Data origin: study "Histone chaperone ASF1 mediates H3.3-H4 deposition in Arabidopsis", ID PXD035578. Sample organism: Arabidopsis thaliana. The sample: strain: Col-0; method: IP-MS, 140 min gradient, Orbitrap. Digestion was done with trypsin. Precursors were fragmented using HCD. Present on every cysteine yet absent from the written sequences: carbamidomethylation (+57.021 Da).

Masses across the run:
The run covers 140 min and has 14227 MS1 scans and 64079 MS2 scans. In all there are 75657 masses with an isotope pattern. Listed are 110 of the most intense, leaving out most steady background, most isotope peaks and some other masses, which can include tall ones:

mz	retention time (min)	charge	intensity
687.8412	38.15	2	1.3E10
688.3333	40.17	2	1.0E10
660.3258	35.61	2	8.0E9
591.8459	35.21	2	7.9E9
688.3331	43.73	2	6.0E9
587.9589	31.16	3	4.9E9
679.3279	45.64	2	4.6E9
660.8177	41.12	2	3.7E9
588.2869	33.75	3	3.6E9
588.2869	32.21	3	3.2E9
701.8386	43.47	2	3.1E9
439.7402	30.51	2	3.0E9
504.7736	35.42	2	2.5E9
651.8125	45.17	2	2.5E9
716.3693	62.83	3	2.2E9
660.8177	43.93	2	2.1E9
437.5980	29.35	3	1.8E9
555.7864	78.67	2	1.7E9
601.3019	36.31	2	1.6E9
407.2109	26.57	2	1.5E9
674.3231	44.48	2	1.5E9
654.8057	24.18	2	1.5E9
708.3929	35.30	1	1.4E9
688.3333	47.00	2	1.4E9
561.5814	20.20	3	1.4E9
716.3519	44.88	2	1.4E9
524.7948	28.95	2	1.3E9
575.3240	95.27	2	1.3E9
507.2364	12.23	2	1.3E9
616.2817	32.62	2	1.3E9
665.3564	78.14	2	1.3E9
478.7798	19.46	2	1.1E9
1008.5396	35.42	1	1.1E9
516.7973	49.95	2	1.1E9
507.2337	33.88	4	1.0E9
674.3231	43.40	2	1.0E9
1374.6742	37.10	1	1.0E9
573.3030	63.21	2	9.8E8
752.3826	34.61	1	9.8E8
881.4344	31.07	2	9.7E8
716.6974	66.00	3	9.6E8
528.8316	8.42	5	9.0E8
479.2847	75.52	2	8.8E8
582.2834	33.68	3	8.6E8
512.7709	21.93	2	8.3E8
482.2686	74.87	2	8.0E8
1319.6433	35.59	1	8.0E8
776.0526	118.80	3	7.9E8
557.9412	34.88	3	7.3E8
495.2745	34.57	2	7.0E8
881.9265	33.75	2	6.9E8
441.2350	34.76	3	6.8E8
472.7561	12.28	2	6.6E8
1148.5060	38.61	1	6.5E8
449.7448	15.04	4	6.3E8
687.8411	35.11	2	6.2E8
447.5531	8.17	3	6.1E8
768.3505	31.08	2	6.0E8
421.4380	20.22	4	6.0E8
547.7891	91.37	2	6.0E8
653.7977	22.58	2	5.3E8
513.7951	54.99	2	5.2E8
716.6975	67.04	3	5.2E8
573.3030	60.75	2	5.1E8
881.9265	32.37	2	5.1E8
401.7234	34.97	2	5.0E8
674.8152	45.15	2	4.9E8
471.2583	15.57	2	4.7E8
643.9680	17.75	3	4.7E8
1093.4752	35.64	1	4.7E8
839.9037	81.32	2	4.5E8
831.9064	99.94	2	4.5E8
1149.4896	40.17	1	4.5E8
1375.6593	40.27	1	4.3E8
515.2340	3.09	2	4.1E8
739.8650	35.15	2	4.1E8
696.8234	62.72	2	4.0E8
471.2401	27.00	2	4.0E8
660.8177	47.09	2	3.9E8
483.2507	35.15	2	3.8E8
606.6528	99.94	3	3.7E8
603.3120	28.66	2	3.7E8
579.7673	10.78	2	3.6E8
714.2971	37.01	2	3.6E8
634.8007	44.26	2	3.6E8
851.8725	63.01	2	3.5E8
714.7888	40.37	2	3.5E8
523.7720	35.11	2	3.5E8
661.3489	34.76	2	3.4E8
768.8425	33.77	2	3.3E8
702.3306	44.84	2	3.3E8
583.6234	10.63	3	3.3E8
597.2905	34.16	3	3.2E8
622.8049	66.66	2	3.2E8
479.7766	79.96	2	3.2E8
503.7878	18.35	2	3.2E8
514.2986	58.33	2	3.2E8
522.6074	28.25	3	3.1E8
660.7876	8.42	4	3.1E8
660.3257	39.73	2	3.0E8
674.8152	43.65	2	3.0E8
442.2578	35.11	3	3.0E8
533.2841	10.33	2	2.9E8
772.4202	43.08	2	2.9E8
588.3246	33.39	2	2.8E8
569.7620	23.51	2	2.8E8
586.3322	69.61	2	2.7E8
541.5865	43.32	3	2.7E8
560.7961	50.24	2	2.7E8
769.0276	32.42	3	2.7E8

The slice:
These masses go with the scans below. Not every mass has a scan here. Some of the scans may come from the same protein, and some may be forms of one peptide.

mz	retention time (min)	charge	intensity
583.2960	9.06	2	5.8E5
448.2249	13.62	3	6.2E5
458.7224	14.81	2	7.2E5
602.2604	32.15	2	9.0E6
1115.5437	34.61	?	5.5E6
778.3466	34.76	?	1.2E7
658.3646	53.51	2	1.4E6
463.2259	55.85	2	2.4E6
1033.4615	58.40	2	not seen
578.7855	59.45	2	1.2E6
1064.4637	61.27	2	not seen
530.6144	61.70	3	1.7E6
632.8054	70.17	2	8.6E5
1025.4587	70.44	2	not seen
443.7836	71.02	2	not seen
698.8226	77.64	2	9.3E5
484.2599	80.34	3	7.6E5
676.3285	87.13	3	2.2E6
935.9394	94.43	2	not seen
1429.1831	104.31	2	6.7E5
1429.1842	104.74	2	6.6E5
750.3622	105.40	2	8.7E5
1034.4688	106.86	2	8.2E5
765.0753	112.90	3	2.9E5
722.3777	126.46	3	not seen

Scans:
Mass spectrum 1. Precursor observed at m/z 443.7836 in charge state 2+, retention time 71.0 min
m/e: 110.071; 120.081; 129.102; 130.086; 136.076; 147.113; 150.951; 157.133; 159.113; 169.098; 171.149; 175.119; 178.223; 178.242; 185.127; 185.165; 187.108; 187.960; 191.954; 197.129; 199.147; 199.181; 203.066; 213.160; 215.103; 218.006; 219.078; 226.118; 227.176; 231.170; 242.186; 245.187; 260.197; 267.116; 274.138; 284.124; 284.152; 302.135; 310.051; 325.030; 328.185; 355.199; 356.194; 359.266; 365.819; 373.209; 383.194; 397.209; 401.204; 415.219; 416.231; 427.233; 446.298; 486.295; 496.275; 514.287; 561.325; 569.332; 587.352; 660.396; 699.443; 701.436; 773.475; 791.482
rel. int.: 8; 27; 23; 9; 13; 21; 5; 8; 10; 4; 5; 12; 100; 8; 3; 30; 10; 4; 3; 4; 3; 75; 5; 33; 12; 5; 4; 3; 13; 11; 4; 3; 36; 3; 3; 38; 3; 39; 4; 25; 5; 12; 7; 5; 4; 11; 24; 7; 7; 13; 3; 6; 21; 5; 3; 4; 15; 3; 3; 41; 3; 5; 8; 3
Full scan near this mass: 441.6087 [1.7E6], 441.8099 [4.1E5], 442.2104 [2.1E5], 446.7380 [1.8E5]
Leading candidate: LIVDSVLK - 0.99
Source protein: ATP-dependent DNA helicase Q-like 2 (RECQL2, Q9FT73)
Annotated peaks:
y1-H2O: 129.102
y1-NH3: 130.086
y1: 147.113
a2: 199.181
b2: 227.176
y2-H2O: 242.186
y2: 260.197
internal VDS-H2O: 284.124
internal VDS: 302.135
internal IVD: 328.185
y3: 359.266
internal VDSV: 401.204
internal IVDS: 415.219
y4: 446.298
y5: 561.325
y6: 660.396
y7: 773.475

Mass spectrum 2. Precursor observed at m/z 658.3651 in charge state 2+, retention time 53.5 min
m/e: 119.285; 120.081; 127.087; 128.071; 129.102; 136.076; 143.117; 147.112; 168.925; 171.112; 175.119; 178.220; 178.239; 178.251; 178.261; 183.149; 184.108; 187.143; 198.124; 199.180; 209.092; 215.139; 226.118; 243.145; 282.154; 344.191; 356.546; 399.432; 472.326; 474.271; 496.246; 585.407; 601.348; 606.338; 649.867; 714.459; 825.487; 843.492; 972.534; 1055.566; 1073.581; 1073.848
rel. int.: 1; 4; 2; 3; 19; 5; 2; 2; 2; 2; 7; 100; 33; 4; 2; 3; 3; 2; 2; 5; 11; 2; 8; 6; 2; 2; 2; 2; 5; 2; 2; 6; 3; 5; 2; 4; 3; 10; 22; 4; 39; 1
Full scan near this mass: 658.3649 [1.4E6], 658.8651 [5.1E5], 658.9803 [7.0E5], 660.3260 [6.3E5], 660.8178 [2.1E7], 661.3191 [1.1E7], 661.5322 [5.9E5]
Leading candidate: NKTEEEIALLR - 0.99
Source protein: Eukaryotic translation initiation factor 3 subunit L (Q8H152)
Annotated peaks:
y1: 175.119
b2-NH3: 226.118
b2: 243.145
b3: 344.191
y4: 472.326
y5: 585.407
y10 2+: 601.348
y7-H2O: 825.487
y7: 843.492
y8: 972.534
y9-H2O: 1055.566
y9: 1073.581

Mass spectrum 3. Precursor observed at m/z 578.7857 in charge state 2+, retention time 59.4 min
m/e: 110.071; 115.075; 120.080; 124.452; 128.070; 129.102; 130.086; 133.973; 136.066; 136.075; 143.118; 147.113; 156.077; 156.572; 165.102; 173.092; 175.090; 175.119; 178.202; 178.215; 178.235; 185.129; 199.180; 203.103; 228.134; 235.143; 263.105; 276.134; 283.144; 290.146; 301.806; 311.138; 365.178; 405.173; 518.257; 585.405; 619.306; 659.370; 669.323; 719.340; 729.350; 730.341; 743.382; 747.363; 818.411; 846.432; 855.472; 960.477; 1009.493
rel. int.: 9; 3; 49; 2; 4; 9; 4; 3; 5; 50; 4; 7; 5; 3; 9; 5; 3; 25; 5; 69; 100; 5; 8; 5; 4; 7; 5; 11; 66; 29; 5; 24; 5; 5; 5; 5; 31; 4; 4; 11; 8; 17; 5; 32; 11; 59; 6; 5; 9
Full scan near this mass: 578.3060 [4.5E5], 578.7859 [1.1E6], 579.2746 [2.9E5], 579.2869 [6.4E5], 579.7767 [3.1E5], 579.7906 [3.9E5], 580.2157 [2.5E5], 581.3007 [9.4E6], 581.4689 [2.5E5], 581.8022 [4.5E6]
Leading candidate: FYVQTLDDR - 0.99
Source protein: Putative methylesterase 14, chloroplastic (MES14, Q9FVW3)
Annotated peaks:
Imm-F: 120.080
Imm-Y: 136.075
y1: 175.119
internal VQ: 228.134
a2: 283.144
y2: 290.146
b2: 311.138
y6-H2O 2+: 365.178
y3: 405.173
y4: 518.257
y5: 619.306
y6-H2O: 729.350
y6-NH3: 730.341
y6: 747.363
y7: 846.432
y8: 1009.493

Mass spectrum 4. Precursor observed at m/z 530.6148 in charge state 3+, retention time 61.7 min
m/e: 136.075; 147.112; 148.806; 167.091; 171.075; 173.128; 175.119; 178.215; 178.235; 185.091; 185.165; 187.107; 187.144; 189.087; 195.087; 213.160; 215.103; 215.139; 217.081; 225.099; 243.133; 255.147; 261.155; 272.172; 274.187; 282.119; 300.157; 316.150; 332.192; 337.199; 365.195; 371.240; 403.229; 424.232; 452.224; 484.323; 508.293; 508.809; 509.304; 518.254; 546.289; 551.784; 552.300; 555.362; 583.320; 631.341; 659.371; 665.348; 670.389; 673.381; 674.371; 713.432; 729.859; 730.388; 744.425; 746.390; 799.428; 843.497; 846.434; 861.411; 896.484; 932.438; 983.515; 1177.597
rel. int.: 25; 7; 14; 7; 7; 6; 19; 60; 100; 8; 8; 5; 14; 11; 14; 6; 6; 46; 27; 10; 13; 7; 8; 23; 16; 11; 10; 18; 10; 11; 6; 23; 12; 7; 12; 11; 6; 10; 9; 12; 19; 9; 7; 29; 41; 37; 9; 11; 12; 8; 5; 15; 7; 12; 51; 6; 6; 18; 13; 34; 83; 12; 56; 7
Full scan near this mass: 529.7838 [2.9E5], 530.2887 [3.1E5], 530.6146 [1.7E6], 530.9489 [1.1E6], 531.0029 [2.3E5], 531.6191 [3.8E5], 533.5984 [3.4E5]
Leading candidate: LEGLGHSPEDAIVPR - 0.99
Source protein: Homeobox-leucine zipper protein ATHB-15 (ATHB-15, Q9ZU11)
Annotated peaks:
y1: 175.119
a2: 215.139
b2: 243.133
y2-NH3: 255.147
y2: 272.172
internal GHS: 282.119
b3: 300.157
internal GLGH: 365.195
y3: 371.240
y4: 484.323
y10-H2O 2+: 551.784
y5: 555.362
y13-H2O 2+: 665.348
y6: 670.389
y7: 799.428
y8: 896.484
y9: 983.515
y11: 1177.597

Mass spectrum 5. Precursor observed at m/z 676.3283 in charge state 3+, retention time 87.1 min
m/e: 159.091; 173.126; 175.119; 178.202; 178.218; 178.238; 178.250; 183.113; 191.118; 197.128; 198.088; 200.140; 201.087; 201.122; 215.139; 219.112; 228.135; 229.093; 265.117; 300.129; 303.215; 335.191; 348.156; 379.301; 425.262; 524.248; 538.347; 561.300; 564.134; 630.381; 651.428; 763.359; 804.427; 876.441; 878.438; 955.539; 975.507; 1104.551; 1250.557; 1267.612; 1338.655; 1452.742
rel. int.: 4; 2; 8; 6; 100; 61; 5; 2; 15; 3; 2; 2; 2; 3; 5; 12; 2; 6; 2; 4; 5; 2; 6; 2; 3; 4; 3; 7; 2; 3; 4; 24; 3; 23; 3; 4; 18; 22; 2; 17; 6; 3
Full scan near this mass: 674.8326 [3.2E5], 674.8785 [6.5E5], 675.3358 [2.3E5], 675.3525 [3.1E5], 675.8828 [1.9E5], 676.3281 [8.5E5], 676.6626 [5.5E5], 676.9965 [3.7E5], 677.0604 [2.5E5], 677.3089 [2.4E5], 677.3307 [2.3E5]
Leading candidate: FAEINNAYEVLSDEEKR - 0.99
Source protein: DnaJ protein ERDJ3B (ERDJ3B, Q9LZK5)
Annotated peaks:
y1: 175.119
a2: 191.118
b2: 219.112
internal NNA: 300.129
y2: 303.215
b3: 348.156
y4: 561.300
y6: 763.359
y7: 876.441
y8: 975.507
y9: 1104.551
y10: 1267.612
y11: 1338.655

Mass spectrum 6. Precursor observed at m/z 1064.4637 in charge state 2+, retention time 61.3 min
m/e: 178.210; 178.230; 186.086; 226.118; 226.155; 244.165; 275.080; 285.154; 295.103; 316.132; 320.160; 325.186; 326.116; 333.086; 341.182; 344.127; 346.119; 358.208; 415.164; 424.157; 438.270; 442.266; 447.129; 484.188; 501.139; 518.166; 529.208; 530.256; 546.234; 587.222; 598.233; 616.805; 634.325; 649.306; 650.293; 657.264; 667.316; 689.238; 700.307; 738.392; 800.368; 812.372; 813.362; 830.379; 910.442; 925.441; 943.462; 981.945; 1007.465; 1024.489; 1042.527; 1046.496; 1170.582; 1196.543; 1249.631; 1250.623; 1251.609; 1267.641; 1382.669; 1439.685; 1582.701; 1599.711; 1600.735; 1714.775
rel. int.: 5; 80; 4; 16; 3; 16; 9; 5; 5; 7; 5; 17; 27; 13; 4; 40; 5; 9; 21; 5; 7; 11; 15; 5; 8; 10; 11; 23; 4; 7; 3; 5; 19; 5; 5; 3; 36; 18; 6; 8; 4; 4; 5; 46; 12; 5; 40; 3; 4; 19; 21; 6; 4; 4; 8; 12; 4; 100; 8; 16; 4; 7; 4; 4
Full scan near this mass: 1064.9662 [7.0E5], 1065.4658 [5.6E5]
Leading candidate: IESDSFSEEAPTTSSSDNPK - 0.25
Source protein: Protein TRAUCO (TRO, Q9C8J7), if the peptide is right
Annotated peaks:
y2-H2O: 226.155
y2: 244.165
y3-NH3: 341.182
y3: 358.208

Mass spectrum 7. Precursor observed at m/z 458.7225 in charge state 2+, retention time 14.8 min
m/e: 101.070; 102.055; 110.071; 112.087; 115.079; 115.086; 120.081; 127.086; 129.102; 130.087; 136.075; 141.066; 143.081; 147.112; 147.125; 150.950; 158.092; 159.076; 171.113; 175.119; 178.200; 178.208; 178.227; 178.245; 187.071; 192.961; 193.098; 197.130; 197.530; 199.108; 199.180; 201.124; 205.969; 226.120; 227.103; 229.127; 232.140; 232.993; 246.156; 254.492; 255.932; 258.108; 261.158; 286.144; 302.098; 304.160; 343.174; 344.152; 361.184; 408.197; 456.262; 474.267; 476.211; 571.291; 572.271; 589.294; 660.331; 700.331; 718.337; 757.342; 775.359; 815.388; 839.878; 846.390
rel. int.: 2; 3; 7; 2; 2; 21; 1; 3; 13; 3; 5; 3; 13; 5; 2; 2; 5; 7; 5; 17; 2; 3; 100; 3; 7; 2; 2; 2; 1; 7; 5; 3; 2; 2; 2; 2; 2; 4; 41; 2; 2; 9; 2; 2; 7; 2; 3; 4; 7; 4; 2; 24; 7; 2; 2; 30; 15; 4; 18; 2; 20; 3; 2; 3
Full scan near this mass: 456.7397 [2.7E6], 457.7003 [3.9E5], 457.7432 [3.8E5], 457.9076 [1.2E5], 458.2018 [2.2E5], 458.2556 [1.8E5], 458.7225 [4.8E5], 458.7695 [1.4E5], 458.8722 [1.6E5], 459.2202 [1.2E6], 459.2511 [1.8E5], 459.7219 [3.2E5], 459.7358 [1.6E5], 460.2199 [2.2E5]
Leading candidate: TPEDGIER - 0.98
Source protein: MICOS complex subunit MIC60, mitochondrial (MIC60, Q9ASV5)
Annotated peaks:
Imm-E: 102.055
Imm-R-NH3: 112.087
y1-NH3: 158.092
a2: 171.113
y1: 175.119
b2: 199.108
y4-NH3 2+: 229.127
y5-H2O 2+: 286.144
internal EDG: 302.098
y2: 304.160
y7 2+: 408.197
y4: 474.267
y5-NH3: 572.271
y5: 589.294
y6-H2O: 700.331
y6: 718.337
y7: 815.388
Further peaks fit a co-eluting peptide: AADADLDAR, charge 2, m/z 459.22; its peaks: b2 143.081, y2 246.156, b3 258.108, y3 361.184, y6 660.331, y7 775.359, y8 846.390

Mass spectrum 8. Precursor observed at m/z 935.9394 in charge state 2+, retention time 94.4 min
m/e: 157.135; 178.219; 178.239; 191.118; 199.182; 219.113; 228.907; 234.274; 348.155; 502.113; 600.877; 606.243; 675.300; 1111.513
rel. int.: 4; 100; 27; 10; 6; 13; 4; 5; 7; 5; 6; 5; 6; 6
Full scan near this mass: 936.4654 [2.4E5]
Relative to scan 5, the neutral mass is about 156.10 Da lighter. The peaks in common include scan 5's b2 and b3. Moved by the same mass: scan 5's y10 to 1111.513 (y9 here).
Leading candidate: FAEINNAYEVLSDEEK - 0.60
Source protein: DnaJ protein ERDJ3B (ERDJ3B, Q9LZK5), if the peptide is right
Annotated peaks:
a2: 191.118
b2: 219.113
b3: 348.155
y9: 1111.513

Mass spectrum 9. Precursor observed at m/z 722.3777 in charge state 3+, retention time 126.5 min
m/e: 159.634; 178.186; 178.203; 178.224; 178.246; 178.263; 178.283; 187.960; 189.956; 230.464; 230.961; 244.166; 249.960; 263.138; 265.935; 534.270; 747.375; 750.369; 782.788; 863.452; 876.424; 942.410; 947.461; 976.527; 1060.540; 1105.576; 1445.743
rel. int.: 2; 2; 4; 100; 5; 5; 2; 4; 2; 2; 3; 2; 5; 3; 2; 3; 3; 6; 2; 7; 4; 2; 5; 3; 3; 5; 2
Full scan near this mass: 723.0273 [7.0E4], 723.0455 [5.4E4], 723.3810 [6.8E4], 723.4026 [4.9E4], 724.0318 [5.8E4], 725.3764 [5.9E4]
Leading candidate: KISEYEIIEIAENVCNLK - 0.90
Source protein: Saposin B-type domain-containing protein (C24_LOCUS19636, A0A5S9XX06)
Annotated peaks:
y4: 534.270
y6: 747.375
b6: 750.369
b7: 863.452
y7: 876.424
y8: 947.461
b8: 976.527
y9: 1060.540
b9: 1105.576

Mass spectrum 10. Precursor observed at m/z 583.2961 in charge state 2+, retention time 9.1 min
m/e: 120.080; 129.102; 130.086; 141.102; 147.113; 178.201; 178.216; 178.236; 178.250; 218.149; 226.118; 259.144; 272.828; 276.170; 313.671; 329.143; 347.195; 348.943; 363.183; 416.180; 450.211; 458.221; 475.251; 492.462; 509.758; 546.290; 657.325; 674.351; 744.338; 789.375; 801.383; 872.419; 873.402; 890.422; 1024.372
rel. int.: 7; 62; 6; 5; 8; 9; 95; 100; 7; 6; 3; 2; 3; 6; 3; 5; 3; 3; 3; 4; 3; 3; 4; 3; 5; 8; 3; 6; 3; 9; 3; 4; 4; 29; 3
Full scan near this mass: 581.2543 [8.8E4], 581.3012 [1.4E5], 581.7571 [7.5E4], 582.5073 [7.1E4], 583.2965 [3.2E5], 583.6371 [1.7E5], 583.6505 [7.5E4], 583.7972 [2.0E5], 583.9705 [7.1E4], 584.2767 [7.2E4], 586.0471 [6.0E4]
Leading candidate: FKTDQAQEAK - 0.99
Source protein: Signal recognition particle 9 kDa protein (SRP9, Q9SMU7)
Annotated peaks:
Imm-F: 120.080
y1-H2O: 129.102
y1-NH3: 130.086
y1: 147.113
y2: 218.149
b2-NH3: 259.144
b2: 276.170
internal AQE: 329.143
y3: 347.195
internal TDQA: 416.180
y4-NH3: 458.221
y4: 475.251
y9 2+: 509.758
y5: 546.290
y6-NH3: 657.325
y6: 674.351
y7: 789.375
b7-H2O: 801.383
y8-H2O: 872.419
y8-NH3: 873.402
y8: 890.422

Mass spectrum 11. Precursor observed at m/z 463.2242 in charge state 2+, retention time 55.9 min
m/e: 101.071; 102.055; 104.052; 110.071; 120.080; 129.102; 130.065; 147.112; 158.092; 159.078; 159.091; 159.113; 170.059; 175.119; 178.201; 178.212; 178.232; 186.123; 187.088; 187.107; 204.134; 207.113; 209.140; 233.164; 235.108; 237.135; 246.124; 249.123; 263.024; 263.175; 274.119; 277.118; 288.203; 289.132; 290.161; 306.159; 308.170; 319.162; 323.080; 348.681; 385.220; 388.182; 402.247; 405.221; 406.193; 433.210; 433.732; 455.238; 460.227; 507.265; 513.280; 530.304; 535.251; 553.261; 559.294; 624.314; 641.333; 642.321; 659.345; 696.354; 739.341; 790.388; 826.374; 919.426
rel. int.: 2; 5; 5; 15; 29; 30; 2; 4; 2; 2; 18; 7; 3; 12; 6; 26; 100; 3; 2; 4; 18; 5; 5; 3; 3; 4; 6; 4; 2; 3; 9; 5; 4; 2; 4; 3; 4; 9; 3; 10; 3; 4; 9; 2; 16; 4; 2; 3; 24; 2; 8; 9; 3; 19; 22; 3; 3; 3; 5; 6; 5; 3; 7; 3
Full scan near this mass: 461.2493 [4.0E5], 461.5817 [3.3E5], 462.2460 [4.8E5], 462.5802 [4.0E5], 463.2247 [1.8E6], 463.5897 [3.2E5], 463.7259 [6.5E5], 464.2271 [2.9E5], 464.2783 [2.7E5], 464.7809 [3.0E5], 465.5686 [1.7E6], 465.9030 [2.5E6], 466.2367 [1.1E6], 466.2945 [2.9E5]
Leading candidate: VSWFSDGK - 0.99
Source protein: Cold shock domain-containing protein 3 (CSP3, Q94C69)
Annotated peaks:
Imm-F: 120.080
y1-H2O: 129.102
y1: 147.112
Imm-W: 159.091
a2: 159.113
y2-H2O: 186.123
b2: 187.107
y2: 204.134
y3: 319.162
y4-H2O: 388.182
y4: 406.193
y5-H2O: 535.251
y5: 553.261
y6: 739.341
y7: 826.374

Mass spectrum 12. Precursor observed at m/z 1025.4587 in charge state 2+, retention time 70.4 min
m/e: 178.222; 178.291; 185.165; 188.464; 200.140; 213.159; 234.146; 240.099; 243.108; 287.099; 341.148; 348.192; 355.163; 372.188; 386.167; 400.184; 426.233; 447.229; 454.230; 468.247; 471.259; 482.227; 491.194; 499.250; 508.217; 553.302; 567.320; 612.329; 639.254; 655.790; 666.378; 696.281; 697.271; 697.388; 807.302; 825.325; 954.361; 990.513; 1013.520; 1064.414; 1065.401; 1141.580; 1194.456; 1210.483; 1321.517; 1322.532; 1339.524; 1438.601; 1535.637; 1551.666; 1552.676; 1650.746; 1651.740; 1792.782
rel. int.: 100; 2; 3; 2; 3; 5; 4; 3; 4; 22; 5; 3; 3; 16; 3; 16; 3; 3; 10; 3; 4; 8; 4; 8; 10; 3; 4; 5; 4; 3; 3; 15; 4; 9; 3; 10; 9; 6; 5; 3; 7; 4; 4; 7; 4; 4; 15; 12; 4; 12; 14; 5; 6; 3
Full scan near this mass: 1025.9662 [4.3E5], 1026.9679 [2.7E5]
Leading candidate: GDNLVLVEQQEEGMCNSK - 0.90
Source protein: Saposin B-type domain-containing protein (C24_LOCUS19636, A0A5S9XX06)
Annotated peaks:
internal LV-CO: 185.165
internal LV: 213.159
y2: 234.146
b3: 287.099
y3: 348.192
a4: 372.188
internal EQQ: 386.167
b4: 400.184
a5: 471.259
b5-NH3: 482.227
y4-NH3: 491.194
b5: 499.250
y4: 508.217
b6: 612.329
y5: 639.254
y6: 696.281
y7-H2O: 807.302
y7: 825.325
y8: 954.361
y9-H2O: 1064.414
y9-NH3: 1065.401
y10: 1210.483
y11-H2O: 1321.517
y11-H2O iso1: 1322.532
y11: 1339.524
y12: 1438.601
y13: 1551.666
y13 iso1: 1552.676
y14: 1650.746
y14 iso1: 1651.740

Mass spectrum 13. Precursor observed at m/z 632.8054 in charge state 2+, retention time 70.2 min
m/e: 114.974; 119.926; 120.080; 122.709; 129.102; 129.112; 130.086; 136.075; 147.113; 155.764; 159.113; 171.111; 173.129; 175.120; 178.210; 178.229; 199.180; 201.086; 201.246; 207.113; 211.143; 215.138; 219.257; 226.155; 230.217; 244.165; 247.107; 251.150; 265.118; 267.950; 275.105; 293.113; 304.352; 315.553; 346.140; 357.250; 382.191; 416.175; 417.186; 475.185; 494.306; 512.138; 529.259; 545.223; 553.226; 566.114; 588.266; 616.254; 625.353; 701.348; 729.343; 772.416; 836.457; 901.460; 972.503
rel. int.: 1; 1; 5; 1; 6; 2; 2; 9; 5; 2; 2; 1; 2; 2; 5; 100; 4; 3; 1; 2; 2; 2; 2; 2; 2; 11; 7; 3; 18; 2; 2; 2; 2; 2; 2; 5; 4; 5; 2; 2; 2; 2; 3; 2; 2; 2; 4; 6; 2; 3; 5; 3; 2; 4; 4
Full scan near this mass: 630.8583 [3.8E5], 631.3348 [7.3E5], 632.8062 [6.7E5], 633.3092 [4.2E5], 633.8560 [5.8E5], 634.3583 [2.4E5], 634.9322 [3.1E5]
Leading candidate: EYAEFMHLPK - 0.99
Source protein: Phragmoplastin DRP1B (DRP1B, Q84XF3)
Annotated peaks:
Imm-F: 120.080
y1-H2O: 129.102
y1-NH3: 130.086
Imm-Y: 136.075
y1: 147.113
y2-H2O: 226.155
y2: 244.165
a2: 265.118
b2-H2O: 275.105
b2: 293.113
b3-H2O: 346.140
y3: 357.250
internal MHL: 382.191
internal FMH: 416.175
b4-H2O: 475.185
y4: 494.306
internal FMHL: 529.259
y5: 625.353
y6: 772.416
y7: 901.460
y8: 972.503

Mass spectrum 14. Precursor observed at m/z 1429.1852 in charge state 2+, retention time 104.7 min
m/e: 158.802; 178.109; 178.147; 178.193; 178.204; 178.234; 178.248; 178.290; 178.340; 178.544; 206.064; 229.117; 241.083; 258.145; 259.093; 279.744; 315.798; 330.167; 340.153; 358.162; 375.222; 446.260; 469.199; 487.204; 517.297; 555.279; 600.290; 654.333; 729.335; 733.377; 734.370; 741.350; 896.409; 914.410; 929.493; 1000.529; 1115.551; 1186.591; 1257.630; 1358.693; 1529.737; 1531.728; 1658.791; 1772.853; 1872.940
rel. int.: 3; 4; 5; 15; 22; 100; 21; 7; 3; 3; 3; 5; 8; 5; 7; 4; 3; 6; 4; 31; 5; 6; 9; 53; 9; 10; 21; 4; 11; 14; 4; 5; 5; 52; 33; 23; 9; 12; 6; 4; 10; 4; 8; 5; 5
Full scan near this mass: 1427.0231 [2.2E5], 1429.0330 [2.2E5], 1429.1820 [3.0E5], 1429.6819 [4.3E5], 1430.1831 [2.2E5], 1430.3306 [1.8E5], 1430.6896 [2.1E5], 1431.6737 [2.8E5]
Leading candidate: (ac)-SEVEIENAATIEGNTAADAPVTDAAVEK - 0.99
Source protein: Histone H1.1 (At1g06760, P26568)
Annotated peaks:
internal EV: 229.117
b2-H2O: 241.083
y2-H2O: 258.145
b2: 259.093
a3: 330.167
b3-H2O: 340.153
b3: 358.162
y3: 375.222
y4: 446.260
b4-H2O: 469.199
b4: 487.204
y5: 517.297
internal PVTDAA: 555.279
b5: 600.290
b6: 729.335
y7: 733.377
b8-H2O: 896.409
b8: 914.410
y9: 929.493
y10: 1000.529
y11: 1115.551
y12: 1186.591
y13: 1257.630
y14: 1358.693
y16: 1529.737
y17: 1658.791
y19: 1872.940

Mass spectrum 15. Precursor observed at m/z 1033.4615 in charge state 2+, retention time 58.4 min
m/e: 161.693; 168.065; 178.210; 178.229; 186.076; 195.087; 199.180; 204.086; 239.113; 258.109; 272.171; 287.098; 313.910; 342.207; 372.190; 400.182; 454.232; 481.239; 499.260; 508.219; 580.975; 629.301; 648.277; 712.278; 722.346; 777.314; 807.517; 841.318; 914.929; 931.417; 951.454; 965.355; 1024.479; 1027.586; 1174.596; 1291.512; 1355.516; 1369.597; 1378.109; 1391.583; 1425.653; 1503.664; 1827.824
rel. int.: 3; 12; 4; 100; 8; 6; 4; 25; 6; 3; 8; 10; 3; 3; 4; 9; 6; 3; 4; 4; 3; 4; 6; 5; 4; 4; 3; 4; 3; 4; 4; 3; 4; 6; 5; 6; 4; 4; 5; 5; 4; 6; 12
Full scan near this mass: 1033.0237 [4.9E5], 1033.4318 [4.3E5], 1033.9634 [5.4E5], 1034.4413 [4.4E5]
Relative to scan 12, this peptide measures about 16.01 Da heavier. Recurring here: that scan's b3, b4 and y4. Moved by the same mass: scan 12's y6 to 712.278, y7 to 841.318, y11 to 1355.516.
Leading candidate: GDNLVLVEQQEEGM(ox)CNSK - 0.90
Source protein: Saposin B-type domain-containing protein (C24_LOCUS19636, A0A5S9XX06)
Annotated peaks:
b3: 287.098
a4: 372.190
b4: 400.182
b5-H2O: 481.239
y4: 508.219
y6-CH4SO: 648.277
y6: 712.278
y7: 841.318
y11: 1355.516

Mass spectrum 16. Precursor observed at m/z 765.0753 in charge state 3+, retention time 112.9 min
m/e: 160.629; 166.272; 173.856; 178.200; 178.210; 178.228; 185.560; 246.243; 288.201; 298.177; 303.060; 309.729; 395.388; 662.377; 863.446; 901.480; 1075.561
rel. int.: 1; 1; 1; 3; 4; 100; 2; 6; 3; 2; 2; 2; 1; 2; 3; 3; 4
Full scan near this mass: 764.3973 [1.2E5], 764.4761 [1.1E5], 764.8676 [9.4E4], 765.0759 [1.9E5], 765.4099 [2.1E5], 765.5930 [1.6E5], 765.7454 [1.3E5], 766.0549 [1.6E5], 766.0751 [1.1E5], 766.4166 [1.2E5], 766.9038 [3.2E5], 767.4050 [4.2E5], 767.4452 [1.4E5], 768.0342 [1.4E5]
Relative to scan 9, the neutral mass is about 128.09 Da heavier. Shared peaks include that scan's b7. Shifted by that mass: scan 9's y4 to 662.377 (y5 here), y8 to 1075.561 (y9 here).
Leading candidate: KISEYEIIEIAENVCNLKK - 0.60
Source protein: Saposin B-type domain-containing protein (C24_LOCUS19636, A0A5S9XX06), if the peptide is right
Annotated peaks:
y5: 662.377
b7: 863.446
y9: 1075.561

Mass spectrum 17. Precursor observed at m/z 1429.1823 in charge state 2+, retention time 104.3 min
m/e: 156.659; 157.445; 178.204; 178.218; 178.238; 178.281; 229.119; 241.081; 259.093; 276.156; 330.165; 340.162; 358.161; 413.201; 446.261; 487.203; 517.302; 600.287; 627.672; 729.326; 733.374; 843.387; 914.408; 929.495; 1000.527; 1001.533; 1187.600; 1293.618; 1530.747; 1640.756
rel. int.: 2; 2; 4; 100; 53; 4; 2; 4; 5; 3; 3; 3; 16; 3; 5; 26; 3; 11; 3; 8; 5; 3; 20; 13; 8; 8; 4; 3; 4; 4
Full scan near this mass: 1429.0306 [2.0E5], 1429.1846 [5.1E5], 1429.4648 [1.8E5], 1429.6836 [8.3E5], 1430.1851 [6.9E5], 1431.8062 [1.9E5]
Same precursor as scan 14 and at about the same time. Shared peaks include that scan's b5, b6, b8, y4, y5, y7, y9 and y10.
Leading candidate: (ac)-SEVEIENAATIEGNTAADAPVTDAAVEK - 0.90
Source protein: Histone H1.1 (At1g06760, P26568)
Annotated peaks:
internal EV: 229.119
b2-H2O: 241.081
b2: 259.093
y2: 276.156
a3: 330.165
b3: 358.161
internal PVTD: 413.201
y4: 446.261
b4: 487.203
y5: 517.302
b5: 600.287
b6: 729.326
y7: 733.374
b8: 914.408
y9: 929.495
y10: 1000.527
y10 iso1: 1001.533
y17-H2O: 1640.756

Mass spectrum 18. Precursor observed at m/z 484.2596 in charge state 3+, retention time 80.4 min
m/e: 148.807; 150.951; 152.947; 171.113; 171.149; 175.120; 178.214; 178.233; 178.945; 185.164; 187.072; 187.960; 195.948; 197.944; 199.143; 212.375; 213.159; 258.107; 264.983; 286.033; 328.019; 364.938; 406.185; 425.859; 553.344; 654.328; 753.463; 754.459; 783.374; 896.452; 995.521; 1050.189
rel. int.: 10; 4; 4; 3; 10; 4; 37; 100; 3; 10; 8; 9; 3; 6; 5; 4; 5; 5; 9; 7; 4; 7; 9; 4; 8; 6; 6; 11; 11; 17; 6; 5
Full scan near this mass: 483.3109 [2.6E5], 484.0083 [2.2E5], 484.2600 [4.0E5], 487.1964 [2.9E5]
Leading candidate: no reliable match

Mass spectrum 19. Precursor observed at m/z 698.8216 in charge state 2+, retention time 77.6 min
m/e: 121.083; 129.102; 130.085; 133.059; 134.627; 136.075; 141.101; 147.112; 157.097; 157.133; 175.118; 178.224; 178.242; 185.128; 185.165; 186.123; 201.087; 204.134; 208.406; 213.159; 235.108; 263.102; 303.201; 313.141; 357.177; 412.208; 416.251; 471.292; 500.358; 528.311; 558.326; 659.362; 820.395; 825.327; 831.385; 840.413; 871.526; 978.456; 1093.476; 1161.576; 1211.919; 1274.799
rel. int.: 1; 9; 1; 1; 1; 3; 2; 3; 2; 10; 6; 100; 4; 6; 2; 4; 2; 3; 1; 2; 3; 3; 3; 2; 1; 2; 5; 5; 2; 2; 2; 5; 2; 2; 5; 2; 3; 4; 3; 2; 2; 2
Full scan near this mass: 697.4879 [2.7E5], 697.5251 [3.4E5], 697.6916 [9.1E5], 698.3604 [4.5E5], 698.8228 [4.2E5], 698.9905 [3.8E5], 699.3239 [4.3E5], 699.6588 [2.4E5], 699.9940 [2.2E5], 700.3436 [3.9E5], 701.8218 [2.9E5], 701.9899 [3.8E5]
Leading candidate: GVFDFGDENPTAK - 0.90
Source protein: Transcriptional repressor ILP1 (ILP1, Q9FNN3)
Annotated peaks:
a2: 129.102
y1-NH3: 130.085
y1: 147.112
b2: 157.097
y4: 416.251
y8: 831.385
y9: 978.456
y10: 1093.476

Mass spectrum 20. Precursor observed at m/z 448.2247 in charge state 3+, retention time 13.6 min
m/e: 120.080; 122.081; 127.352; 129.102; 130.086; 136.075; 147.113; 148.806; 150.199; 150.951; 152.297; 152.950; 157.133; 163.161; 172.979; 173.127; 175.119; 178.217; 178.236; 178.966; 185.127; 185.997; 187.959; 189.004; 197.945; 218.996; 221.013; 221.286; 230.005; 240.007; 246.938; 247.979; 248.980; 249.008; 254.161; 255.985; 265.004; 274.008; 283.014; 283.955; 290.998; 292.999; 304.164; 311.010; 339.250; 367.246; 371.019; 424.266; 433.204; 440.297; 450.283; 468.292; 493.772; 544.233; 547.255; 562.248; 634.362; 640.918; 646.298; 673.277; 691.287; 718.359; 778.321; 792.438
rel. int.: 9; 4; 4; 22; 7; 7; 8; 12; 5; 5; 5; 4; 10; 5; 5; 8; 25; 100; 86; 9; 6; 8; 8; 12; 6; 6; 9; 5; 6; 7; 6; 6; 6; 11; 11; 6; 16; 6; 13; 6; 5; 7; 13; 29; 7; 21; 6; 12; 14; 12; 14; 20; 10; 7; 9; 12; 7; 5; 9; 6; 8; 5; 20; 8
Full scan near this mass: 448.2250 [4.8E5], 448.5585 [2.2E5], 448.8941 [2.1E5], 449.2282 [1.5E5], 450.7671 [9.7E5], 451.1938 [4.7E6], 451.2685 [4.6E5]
Leading candidate: RPITPSEEEER - 0.99
Source protein: argininosuccinate lyase (AT9943_LOCUS18841, A0A7G2F6K8)
Annotated peaks:
y1: 175.119
b2: 254.161
y2: 304.164
a3: 339.250
b3: 367.246
y3: 433.204
a4: 440.297
b4-H2O: 450.283
b4: 468.292
y4-H2O: 544.233
y4: 562.248
b6-H2O: 634.362
y5-H2O: 673.277
y5: 691.287
y6: 778.321

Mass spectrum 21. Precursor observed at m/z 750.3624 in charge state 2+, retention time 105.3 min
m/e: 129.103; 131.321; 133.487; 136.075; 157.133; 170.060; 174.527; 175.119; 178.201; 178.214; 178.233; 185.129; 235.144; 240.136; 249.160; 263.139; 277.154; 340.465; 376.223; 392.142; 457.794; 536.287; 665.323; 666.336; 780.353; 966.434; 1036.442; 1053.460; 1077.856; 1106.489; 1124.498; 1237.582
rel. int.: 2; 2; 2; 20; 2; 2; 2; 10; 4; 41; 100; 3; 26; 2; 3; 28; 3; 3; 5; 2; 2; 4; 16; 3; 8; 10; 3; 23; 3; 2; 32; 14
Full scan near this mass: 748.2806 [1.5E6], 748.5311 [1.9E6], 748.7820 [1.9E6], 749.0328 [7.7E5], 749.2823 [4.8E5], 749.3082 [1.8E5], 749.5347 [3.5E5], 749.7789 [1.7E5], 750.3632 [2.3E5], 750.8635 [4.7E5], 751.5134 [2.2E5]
Leading candidate: VYIASWDEFVDR - 0.99
Source protein: Signal recognition particle 9 kDa protein (SRP9, Q9SMU7)
Annotated peaks:
Imm-Y: 136.075
internal IA-CO: 157.133
y1: 175.119
internal IA: 185.129
a2: 235.144
internal YI-CO: 249.160
b2: 263.139
internal YI: 277.154
b3: 376.223
internal DEF: 392.142
y4: 536.287
y5: 665.323
y6: 780.353
y7: 966.434
y8-NH3: 1036.442
y8: 1053.460
y9-H2O: 1106.489
y9: 1124.498
y10: 1237.582

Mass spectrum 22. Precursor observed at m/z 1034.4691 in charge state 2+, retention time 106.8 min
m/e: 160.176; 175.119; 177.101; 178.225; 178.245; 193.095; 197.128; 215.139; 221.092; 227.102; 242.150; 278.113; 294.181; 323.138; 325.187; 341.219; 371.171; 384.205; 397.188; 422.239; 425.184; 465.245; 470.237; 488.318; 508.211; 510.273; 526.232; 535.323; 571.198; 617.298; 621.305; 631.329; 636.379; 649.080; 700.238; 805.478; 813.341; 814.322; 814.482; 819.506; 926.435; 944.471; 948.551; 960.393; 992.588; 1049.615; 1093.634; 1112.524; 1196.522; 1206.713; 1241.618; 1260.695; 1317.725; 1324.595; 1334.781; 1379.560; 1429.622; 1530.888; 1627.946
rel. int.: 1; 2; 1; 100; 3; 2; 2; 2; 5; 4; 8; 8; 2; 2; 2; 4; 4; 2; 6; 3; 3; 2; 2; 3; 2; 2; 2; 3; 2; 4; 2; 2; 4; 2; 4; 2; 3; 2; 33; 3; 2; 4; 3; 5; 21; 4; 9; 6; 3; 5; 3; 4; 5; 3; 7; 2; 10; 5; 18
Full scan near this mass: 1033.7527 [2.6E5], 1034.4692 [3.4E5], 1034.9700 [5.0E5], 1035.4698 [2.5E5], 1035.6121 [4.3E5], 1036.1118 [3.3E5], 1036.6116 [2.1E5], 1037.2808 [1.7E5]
Leading candidate: GYGFITPDDGGEELFVHQS - 0.90
Source protein: Cold shock domain-containing protein 3 (CSP3, Q94C69)
Annotated peaks:
a2: 193.095
b2: 221.092
b3: 278.113
y3: 371.171
a4: 397.188
b4: 425.184
y4: 470.237
y5: 617.298
b6-H2O: 621.305
y13: 1429.622

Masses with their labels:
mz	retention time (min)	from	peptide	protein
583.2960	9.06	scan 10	FKTDQAQEAK	SRP9
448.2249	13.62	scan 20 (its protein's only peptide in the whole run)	RPITPSEEEER	argininosuccinate lyase (A0A7G2F6K8) (rests on one peptide)
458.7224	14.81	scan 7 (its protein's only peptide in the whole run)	TPEDGIER	MIC60 (rests on one peptide)
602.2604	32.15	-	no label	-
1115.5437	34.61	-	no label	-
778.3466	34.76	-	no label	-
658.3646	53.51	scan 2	NKTEEEIALLR	Eukaryotic translation initiation factor 3 subunit L (Q8H152)
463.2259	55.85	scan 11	VSWFSDGK	CSP3
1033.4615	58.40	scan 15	GDNLVLVEQQEEGM(ox)CNSK	Saposin B-type domain-containing protein (A0A5S9XX06)
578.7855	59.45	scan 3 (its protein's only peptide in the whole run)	FYVQTLDDR	MES14 (rests on one peptide)
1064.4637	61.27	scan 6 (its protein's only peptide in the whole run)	IESDSFSEEAPTTSSSDNPK (only a guess)	TRO, if the peptide is right (rests on one peptide)
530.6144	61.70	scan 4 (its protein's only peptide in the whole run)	LEGLGHSPEDAIVPR	ATHB-15 (rests on one peptide)
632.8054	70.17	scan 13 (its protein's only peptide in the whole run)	EYAEFMHLPK	DRP1B (rests on one peptide)
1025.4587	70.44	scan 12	GDNLVLVEQQEEGMCNSK	Saposin B-type domain-containing protein (A0A5S9XX06)
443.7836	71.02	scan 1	LIVDSVLK	RECQL2
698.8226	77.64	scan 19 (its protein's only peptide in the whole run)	GVFDFGDENPTAK	ILP1 (rests on one peptide)
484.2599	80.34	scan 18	no label	-
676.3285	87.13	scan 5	FAEINNAYEVLSDEEKR	ERDJ3B
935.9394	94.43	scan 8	FAEINNAYEVLSDEEK (uncertain)	ERDJ3B, if the peptide is right
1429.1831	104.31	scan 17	(ac)-SEVEIENAATIEGNTAADAPVTDAAVEK	At1g06760
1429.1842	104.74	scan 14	(ac)-SEVEIENAATIEGNTAADAPVTDAAVEK	At1g06760
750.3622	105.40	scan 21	VYIASWDEFVDR	SRP9
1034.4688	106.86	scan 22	GYGFITPDDGGEELFVHQS	CSP3
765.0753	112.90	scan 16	KISEYEIIEIAENVCNLKK (uncertain)	Saposin B-type domain-containing protein (A0A5S9XX06), if the peptide is right
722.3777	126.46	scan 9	KISEYEIIEIAENVCNLK	Saposin B-type domain-containing protein (A0A5S9XX06)

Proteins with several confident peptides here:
- Scans 9, 12 and 15: 2 peptides of Saposin B-type domain-containing protein (C24_LOCUS19636, A0A5S9XX06). These scans cover residues 70-87 and 103-120 of its 306 residues. Scan 16 may belong here too.
- Scans 10 and 21: 2 peptides of Signal recognition particle 9 kDa protein (SRP9, Q9SMU7). These scans cover residues 2-13 and 51-60 of its 103 residues.
- Scans 11 and 22: 2 peptides of Cold shock domain-containing protein 3 (CSP3, Q94C69). These scans cover residues 15-41 of its 301 residues.